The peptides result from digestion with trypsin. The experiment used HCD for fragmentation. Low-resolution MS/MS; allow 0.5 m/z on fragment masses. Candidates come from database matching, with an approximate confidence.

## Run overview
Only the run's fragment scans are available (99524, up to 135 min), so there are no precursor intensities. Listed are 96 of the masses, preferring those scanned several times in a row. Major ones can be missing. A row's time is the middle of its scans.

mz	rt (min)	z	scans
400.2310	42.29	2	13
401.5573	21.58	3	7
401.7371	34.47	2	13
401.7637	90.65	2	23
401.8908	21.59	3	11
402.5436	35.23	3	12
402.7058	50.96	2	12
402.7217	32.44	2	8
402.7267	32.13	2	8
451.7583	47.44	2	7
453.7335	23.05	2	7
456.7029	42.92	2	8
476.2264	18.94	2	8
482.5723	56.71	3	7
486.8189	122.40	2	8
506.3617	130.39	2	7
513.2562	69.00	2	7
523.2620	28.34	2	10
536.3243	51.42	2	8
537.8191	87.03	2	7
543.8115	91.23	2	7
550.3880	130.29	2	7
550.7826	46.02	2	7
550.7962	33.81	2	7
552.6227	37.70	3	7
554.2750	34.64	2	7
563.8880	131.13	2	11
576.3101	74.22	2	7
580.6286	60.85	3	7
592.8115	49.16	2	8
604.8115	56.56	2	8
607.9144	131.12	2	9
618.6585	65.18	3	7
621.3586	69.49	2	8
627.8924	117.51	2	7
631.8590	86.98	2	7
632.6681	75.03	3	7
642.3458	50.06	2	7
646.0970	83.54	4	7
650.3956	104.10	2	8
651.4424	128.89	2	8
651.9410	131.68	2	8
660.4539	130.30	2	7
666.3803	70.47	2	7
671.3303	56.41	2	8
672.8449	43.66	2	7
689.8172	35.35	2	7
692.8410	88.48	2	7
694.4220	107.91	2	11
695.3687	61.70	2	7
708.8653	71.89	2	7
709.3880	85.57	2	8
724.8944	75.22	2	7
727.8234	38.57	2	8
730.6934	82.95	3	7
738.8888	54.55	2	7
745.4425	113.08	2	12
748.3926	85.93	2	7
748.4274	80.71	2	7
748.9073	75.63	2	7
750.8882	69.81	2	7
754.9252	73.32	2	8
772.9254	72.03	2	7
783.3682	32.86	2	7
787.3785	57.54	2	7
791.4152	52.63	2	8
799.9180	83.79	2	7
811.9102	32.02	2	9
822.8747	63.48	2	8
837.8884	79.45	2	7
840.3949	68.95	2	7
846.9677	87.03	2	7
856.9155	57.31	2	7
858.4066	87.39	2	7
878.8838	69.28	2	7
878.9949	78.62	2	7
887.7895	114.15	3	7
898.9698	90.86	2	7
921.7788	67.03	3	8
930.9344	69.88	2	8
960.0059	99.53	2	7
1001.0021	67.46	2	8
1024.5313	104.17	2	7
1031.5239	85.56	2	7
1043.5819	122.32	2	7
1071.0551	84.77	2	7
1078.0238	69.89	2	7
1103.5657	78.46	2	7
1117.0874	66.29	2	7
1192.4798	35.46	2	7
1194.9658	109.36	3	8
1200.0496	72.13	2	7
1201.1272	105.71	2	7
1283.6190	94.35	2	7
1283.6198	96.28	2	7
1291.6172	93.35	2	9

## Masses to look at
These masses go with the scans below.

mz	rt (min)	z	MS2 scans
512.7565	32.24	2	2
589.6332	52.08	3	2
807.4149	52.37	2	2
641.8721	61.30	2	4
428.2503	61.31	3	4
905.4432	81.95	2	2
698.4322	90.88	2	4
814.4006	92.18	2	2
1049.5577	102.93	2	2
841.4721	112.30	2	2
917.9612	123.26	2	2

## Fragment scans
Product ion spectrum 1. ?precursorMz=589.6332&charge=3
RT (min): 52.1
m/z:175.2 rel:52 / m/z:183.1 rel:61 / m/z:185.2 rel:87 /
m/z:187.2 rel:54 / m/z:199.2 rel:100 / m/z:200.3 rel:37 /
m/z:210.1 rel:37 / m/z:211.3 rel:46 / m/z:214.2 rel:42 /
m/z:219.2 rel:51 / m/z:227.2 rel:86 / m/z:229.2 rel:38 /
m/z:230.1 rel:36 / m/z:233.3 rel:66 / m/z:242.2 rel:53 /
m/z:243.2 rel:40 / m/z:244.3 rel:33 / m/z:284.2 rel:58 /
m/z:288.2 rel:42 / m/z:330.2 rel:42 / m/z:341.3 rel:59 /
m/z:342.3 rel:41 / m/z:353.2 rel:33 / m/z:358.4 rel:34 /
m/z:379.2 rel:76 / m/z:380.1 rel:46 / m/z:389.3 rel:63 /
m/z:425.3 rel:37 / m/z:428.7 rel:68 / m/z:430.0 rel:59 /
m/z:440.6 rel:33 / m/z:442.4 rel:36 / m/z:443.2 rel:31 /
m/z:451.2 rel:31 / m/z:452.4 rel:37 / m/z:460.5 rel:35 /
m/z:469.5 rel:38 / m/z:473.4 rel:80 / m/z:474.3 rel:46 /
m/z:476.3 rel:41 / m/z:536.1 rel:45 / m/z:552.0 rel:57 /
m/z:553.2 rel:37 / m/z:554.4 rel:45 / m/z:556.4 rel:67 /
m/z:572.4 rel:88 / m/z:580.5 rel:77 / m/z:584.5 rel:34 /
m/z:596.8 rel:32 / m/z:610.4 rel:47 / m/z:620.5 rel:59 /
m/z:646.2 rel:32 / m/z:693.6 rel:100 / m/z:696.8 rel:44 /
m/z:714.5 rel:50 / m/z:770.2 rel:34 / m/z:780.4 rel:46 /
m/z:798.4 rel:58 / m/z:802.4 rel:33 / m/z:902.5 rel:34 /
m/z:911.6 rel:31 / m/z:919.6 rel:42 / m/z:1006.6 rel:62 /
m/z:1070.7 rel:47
ID: LPEGSNVVDVHM(+15.99)ANLR [confident, 99%]
Peak identities:
y1	175.2
y2	288.2
y4	473.4
y5	620.5
y9	1070.7
y9^2	536.1
y13^2	714.5
b2	211.3
b9	911.6
a2	183.1

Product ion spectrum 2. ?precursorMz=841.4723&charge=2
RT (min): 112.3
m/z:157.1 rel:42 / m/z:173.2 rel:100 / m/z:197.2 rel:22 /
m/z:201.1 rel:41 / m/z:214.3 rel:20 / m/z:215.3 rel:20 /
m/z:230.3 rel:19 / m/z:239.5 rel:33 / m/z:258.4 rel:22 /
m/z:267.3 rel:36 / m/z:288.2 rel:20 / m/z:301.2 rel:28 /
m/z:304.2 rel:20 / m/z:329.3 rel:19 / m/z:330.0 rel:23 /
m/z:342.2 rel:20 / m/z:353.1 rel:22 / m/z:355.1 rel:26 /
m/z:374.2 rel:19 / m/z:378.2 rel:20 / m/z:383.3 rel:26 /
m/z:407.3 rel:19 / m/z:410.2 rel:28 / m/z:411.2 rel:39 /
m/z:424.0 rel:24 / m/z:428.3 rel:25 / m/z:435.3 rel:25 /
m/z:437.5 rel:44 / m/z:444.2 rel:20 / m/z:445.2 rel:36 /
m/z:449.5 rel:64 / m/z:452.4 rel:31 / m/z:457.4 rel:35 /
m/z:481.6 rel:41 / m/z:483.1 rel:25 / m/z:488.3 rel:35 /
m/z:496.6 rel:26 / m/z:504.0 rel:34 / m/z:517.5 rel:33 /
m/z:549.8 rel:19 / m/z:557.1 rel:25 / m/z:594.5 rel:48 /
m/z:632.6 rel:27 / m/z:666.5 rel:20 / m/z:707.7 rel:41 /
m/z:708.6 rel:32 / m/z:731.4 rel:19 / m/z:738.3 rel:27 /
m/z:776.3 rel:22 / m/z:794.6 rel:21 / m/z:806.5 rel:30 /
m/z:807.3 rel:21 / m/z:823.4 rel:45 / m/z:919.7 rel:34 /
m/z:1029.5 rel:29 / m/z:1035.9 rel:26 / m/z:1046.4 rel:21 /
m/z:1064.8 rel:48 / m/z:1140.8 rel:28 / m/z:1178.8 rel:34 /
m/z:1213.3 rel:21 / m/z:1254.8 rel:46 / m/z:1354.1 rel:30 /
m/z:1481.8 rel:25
ID: TAGVVNPVVLLDEIDK [fairly confident, 90%]
Peak identities:
y10	1140.8
y11	1254.8
b2	173.2
b3	230.3
b4	329.3
b5	428.3
b8	738.3
b12	1178.8
b5-H2O	410.2
a4	301.2

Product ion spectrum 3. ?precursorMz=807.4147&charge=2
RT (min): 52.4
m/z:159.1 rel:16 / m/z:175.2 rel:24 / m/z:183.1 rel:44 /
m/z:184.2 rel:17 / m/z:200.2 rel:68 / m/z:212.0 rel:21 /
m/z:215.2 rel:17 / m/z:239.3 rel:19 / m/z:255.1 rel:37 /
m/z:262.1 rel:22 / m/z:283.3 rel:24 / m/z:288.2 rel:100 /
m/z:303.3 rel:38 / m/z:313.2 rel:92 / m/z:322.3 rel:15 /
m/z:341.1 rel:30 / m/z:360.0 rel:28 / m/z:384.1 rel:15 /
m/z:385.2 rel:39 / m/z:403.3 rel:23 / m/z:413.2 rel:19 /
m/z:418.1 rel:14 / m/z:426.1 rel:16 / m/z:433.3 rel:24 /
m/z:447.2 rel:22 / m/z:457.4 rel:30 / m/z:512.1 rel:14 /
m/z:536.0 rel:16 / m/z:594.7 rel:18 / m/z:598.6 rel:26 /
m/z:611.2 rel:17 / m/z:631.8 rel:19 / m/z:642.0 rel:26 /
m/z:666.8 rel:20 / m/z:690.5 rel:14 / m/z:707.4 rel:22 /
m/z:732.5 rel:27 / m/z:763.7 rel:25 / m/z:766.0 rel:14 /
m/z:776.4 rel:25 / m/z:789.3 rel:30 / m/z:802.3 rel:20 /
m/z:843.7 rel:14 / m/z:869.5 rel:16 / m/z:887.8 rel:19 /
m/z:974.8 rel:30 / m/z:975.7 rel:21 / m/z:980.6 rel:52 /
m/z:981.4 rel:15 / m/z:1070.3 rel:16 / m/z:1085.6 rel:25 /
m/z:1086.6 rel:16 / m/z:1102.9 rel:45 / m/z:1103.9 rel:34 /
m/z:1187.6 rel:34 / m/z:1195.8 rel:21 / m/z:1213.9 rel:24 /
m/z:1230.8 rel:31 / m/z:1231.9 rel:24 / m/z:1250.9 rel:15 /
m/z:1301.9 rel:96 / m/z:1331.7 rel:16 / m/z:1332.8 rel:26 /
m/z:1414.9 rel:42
ID: AQLAQQNQSIEDLR [confident, 99%]
Peak identities:
y1	175.2
y2	288.2
y3	403.3
y6	732.5
y8	974.8
y9	1102.9
y10	1230.8
y11	1301.9
y12	1414.9
b2	200.2
b3	313.2
y7-NH3	843.7
b2-NH3	183.1
y8 iso1	975.7
y9 iso1	1103.9
y10 iso1	1231.9

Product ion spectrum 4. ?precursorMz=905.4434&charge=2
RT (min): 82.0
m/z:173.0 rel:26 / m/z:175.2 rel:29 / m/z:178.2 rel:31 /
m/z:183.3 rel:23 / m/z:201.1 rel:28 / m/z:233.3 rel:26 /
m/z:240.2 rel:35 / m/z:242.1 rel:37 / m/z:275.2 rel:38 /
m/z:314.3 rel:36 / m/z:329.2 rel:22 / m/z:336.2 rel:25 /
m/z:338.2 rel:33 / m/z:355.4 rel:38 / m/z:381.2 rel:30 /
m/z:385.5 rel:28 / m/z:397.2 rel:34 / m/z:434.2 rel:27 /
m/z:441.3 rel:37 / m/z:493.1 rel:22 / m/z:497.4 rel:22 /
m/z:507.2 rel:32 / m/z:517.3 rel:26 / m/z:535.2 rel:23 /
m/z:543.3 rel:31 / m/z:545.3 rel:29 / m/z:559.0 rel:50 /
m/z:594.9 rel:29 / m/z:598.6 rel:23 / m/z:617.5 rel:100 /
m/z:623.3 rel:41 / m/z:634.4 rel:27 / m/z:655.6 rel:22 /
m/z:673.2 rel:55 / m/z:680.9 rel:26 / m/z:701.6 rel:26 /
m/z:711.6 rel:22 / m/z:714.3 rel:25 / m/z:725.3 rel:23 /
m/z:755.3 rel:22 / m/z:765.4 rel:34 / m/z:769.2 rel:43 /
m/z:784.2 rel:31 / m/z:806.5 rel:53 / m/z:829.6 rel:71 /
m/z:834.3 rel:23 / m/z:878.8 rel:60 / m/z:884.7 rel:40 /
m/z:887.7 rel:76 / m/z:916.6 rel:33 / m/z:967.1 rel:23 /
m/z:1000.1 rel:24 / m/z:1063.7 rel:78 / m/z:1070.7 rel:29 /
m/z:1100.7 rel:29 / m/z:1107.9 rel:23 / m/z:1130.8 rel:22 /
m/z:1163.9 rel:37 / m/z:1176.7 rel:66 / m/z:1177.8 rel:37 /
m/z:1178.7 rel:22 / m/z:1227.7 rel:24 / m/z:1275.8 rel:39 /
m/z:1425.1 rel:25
ID: TGTQFVLFSPDGQDAAR [confident, 99%]
Peak identities:
y1	175.2
y6	617.5
y8	829.6
y9	916.6
y10	1063.7
y11	1176.7
y12	1275.8
b6	634.4
b5-H2O	517.3
y11 iso1	1177.8

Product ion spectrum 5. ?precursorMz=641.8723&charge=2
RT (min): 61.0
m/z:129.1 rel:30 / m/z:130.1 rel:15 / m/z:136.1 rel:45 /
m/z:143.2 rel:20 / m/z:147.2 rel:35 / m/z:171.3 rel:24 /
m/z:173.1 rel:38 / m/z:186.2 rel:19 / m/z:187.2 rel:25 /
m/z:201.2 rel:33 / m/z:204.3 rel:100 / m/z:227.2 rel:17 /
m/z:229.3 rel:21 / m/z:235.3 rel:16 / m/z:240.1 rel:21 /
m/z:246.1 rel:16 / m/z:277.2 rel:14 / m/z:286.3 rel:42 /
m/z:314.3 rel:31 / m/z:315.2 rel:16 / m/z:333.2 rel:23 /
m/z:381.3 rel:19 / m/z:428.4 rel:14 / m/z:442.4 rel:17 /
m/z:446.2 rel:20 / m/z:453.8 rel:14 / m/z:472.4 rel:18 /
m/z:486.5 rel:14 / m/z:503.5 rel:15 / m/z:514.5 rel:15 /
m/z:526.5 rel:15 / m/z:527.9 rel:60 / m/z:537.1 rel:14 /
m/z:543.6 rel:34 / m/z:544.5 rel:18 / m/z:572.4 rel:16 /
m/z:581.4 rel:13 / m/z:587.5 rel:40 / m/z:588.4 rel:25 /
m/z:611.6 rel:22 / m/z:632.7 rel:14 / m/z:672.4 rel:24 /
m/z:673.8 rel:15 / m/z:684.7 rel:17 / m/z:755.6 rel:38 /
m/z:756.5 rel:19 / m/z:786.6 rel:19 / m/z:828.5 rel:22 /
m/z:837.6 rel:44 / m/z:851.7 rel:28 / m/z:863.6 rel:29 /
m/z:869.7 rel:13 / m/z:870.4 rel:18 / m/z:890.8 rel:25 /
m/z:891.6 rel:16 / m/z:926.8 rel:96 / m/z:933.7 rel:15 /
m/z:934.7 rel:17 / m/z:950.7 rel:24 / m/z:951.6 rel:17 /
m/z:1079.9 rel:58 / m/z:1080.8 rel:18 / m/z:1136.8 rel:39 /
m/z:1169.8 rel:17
ID: IDLIRPELEGK [confident, 99%]
Peak identities:
y1	147.2
y2	204.3
y3	333.2
y4	446.2
y6	672.4
y7	828.5
y9^2	527.9
y10	1169.8
b2	229.3
b5	611.6
b7	837.6
b8	950.7
b9	1079.9
b10	1136.8
y1-H2O	129.1
y2-H2O	186.2
y2-NH3	187.2
y4-H2O	428.4
b8-NH3	933.7
a2	201.2
a3	314.3
b8 iso1	951.6
b9 iso1	1080.8

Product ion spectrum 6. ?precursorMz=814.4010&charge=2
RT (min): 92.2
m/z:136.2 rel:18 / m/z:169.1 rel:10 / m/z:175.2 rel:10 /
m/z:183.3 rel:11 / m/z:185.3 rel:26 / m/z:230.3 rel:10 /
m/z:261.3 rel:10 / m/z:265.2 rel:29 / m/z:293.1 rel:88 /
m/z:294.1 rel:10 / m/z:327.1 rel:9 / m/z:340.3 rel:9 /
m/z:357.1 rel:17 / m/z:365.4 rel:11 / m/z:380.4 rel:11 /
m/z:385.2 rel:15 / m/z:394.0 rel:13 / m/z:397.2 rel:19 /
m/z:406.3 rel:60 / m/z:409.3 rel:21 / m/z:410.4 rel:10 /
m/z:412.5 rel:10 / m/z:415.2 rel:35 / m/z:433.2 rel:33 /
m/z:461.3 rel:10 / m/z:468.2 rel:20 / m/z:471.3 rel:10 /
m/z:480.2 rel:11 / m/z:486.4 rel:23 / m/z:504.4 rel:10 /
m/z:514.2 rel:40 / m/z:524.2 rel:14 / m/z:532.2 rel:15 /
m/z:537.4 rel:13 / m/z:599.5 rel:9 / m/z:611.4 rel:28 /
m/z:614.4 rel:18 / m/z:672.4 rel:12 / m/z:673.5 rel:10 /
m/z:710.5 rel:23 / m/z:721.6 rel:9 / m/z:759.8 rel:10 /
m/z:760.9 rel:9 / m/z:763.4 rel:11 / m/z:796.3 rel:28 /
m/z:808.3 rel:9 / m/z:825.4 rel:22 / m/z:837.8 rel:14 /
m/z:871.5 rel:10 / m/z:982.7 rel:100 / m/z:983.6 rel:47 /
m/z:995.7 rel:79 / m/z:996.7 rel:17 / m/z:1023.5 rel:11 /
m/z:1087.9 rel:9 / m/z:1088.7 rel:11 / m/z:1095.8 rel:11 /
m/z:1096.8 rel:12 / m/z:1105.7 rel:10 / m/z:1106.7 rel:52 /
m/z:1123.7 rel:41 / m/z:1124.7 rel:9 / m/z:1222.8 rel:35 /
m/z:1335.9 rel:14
ID: YEIVQGLDVSDFSR [confident, 99%]
Peak identities:
y1	175.2
y3	409.3
y4	524.2
y5	611.4
y6	710.5
y7	825.4
y9	995.7
y10	1123.7
y11	1222.8
y12	1335.9
b2	293.1
b3	406.3
b6-H2O	672.4
a2	265.2
y9 iso1	996.7
y10 iso1	1124.7

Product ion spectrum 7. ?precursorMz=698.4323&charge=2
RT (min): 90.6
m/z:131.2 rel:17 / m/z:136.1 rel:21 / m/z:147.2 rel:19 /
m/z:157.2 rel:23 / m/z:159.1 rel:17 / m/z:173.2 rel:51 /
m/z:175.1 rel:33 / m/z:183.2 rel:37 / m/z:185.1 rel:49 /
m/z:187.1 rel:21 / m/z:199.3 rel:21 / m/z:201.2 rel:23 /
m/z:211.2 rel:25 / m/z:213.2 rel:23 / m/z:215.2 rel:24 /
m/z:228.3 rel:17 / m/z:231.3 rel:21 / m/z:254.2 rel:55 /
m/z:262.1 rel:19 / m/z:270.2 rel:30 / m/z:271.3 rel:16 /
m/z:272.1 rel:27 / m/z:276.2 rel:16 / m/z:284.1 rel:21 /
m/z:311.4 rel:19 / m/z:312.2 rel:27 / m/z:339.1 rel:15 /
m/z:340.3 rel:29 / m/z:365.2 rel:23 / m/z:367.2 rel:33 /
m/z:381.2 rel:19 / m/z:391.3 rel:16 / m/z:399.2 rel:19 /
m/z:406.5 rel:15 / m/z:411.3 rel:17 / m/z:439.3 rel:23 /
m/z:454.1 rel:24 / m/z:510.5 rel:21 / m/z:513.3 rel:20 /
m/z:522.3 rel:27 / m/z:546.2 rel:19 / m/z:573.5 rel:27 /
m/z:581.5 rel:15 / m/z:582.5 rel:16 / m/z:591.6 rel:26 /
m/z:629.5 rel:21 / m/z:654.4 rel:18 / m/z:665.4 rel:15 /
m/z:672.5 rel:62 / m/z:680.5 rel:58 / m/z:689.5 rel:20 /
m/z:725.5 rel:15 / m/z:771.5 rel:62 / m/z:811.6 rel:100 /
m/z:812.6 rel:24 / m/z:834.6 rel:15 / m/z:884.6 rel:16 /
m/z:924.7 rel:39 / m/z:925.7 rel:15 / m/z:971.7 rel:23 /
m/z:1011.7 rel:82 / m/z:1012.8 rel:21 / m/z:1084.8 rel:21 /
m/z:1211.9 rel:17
ID: ALSISLPNQVILK [confident, 99%]
Peak identities:
y1	147.2
y7	811.6
y7^2	406.5
y8	924.7
y9	1011.7
y11	1211.9
b2	185.1
b3	272.1
y5-H2O	582.5
b3-H2O	254.2
b4-H2O	367.2
a2	157.2
p-H2O^2	689.5
y7 iso1	812.6
y8 iso1	925.7
y9 iso1	1012.8

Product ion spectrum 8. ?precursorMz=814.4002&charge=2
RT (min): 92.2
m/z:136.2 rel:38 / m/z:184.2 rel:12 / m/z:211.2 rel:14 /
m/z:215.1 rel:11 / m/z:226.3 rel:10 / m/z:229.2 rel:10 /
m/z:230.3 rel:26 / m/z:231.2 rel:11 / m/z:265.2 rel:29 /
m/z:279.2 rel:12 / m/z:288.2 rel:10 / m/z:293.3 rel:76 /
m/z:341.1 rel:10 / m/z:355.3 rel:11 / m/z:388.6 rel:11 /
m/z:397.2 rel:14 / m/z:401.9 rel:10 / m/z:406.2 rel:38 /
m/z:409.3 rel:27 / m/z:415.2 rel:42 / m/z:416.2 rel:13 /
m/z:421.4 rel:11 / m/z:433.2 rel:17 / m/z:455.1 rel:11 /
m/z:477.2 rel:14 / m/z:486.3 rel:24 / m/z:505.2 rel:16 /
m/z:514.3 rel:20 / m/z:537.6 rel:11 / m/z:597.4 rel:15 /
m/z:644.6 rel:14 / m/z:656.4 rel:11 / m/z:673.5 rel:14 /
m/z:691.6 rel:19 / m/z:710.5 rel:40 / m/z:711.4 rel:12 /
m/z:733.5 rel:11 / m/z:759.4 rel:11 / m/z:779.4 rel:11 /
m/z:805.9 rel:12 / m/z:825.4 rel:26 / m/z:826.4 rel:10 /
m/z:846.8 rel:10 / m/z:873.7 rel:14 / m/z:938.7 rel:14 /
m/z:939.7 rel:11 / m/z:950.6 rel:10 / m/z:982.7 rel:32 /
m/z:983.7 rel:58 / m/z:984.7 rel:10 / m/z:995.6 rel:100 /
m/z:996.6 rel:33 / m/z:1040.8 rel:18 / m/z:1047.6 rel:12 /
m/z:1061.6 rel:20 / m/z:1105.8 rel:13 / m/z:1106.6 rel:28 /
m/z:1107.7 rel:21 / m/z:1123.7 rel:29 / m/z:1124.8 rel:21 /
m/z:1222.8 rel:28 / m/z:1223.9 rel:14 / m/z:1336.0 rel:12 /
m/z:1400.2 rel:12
Same precursor as scan 6 and at about the same time. Shared peaks include scan 6's b3, y3, y6, y7, y9, y10, y11 and y12.
ID: YEIVQGLDVSDFSR [confident, 99%]
Peak identities:
y3	409.3
y6	710.5
y7	825.4
y8	938.7
y9	995.6
y10	1123.7
y11	1222.8
y12	1336.0
b2	293.3
b3	406.2
b4	505.2
y10-NH3	1106.6
b6-NH3	673.5
a2	265.2
y6 iso1	711.4
y7 iso1	826.4
y8 iso1	939.7
y9 iso1	996.6
y10-NH3 iso1	1107.7
y10 iso1	1124.8
y11 iso1	1223.9

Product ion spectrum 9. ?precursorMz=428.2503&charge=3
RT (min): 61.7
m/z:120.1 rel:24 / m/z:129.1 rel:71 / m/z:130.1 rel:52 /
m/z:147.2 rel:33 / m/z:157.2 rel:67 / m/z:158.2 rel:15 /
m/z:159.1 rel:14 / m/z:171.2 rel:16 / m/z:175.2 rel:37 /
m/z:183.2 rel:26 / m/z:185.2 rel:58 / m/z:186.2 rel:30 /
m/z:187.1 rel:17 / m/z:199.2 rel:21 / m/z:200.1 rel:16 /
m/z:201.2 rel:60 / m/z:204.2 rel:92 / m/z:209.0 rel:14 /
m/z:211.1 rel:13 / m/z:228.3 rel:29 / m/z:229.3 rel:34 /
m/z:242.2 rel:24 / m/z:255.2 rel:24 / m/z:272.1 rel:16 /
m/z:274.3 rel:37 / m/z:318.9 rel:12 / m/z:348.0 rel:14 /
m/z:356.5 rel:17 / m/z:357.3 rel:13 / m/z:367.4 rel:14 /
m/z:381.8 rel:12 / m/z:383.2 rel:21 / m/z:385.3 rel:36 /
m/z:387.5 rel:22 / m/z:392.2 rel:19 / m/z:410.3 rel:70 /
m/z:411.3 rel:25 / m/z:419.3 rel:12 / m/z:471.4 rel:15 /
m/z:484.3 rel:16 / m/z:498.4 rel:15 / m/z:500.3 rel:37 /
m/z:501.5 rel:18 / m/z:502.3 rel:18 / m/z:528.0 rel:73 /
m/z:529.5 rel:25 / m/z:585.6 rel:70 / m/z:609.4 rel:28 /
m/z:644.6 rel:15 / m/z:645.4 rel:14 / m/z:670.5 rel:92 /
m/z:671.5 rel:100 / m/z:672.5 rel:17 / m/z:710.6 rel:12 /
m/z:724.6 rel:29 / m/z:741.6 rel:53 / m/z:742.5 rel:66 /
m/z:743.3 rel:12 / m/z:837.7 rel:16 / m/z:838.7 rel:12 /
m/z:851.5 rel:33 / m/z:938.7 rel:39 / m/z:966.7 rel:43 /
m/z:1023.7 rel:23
Same neutral mass as scan 5, at another charge. The peaks in common include scan 5's b2, b7, y1, y2 and y9^2.
ID: IDLIRPELEGK [confident, 99%]
Peak identities:
y1	147.2
y2	204.2
y8^2	471.4
y9^2	528.0
y10^2	585.6
b2	229.3
b7	837.7
b7^2	419.3
y1-H2O	129.1
b2-H2O	211.1
a2	201.2

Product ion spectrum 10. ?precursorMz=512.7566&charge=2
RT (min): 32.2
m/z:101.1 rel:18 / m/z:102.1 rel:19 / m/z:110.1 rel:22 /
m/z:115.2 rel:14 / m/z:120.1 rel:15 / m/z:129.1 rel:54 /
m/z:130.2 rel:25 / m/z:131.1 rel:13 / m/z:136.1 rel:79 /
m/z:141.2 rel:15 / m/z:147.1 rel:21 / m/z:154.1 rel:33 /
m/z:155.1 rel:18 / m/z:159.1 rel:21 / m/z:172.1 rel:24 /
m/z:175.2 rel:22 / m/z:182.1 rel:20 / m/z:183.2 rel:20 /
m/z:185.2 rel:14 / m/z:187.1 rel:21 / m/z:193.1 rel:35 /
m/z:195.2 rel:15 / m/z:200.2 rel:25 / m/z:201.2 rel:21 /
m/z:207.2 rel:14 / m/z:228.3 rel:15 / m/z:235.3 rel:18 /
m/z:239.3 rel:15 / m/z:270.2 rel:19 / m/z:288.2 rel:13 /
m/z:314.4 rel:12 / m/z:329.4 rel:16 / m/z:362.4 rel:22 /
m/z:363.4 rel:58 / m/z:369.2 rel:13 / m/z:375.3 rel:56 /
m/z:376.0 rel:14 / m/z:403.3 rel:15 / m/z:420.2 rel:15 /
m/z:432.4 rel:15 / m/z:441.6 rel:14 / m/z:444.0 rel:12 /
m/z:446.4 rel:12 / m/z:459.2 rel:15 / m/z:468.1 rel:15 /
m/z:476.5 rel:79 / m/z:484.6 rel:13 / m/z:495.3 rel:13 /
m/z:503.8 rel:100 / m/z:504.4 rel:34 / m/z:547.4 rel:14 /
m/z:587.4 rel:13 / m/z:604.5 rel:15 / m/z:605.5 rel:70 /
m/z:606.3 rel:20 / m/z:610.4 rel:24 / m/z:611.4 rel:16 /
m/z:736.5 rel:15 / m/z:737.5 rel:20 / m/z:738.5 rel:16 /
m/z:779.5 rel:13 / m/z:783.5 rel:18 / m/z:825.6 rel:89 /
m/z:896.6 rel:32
ID: QAGYEISTR [confident, 99%]
Peak identities:
y1	175.2
y3	363.4
y4	476.5
y5	605.5
y7	825.6
y8	896.6
b2	200.2
b3-H2O	239.3
b4-NH3	403.3
p-H2O^2	503.8
immonium Y	136.1
y5 iso1	606.3

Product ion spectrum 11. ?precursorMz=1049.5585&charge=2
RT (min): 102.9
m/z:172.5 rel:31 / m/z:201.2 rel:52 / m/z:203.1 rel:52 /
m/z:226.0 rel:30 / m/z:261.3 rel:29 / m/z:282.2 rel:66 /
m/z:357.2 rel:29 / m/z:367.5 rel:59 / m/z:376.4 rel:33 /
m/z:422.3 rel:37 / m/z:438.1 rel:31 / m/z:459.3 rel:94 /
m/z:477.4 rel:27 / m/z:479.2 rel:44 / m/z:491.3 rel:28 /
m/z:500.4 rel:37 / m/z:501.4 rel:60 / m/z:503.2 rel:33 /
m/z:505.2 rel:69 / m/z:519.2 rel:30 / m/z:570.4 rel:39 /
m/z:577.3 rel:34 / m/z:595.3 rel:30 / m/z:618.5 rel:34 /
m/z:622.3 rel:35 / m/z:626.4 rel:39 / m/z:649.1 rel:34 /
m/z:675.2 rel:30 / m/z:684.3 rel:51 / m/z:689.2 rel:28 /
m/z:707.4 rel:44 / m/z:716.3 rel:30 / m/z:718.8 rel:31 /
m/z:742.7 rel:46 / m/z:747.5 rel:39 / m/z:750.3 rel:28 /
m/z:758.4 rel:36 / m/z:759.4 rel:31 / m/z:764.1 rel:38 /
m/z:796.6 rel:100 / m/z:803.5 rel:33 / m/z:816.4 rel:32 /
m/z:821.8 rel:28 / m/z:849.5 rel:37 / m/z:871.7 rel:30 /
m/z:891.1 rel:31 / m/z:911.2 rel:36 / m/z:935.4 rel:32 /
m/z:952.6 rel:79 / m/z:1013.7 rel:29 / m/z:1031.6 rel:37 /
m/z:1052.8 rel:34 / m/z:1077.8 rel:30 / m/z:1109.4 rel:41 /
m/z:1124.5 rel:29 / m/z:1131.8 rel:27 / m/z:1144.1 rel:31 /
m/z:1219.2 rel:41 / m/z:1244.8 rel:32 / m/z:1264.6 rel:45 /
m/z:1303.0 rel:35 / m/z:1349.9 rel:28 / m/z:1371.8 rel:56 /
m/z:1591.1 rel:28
ID: IPALIESGELESAIGLPM(+15.99)NK [fairly confident, 90%]
Peak identities:
y2	261.3
y4	505.2
y5	618.5
y6	675.2
b3	282.2
b5-NH3	491.3
a11	1124.5

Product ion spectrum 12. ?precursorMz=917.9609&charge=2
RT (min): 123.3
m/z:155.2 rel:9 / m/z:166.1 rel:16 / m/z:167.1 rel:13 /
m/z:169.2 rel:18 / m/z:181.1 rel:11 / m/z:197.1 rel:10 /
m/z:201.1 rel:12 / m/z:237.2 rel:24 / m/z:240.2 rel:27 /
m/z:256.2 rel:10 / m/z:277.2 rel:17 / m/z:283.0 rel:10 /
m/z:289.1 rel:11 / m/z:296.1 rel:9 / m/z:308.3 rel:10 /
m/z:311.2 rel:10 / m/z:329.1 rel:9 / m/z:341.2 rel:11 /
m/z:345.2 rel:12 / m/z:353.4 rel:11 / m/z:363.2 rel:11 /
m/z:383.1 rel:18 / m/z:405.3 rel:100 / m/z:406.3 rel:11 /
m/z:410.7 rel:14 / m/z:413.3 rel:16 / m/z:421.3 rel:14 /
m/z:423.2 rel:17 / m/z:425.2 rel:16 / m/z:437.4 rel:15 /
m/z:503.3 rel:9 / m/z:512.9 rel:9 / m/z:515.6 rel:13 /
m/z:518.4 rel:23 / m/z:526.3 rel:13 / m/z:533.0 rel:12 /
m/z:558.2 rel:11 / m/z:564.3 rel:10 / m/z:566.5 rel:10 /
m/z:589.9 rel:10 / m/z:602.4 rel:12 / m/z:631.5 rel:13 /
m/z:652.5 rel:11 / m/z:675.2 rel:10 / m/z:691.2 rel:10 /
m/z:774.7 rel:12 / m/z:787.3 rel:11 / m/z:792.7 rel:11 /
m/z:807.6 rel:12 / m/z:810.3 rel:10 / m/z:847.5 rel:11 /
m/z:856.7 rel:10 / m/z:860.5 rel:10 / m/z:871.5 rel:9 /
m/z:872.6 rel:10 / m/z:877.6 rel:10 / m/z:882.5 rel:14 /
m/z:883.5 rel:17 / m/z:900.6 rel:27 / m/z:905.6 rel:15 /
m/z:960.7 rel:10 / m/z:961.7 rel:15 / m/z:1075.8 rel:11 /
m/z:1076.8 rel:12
ID: AFEDTLDLIGIEIPAAM(+15.99) [confident, 99%]
Peak identities:
y1	166.1
y2	237.2
y3	308.3
y4	405.3
y5	518.4
b5	564.3
b8	905.6
b10	1075.8
y4 iso1	406.3

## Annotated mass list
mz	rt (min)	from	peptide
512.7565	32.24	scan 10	QAGYEISTR
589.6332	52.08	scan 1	LPEGSNVVDVHM(+15.99)ANLR
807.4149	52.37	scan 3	AQLAQQNQSIEDLR
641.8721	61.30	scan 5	IDLIRPELEGK
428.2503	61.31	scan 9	IDLIRPELEGK
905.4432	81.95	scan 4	TGTQFVLFSPDGQDAAR
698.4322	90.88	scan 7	ALSISLPNQVILK
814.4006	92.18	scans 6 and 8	YEIVQGLDVSDFSR
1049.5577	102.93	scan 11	IPALIESGELESAIGLPM(+15.99)NK
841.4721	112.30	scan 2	TAGVVNPVVLLDEIDK
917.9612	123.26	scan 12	AFEDTLDLIGIEIPAAM(+15.99)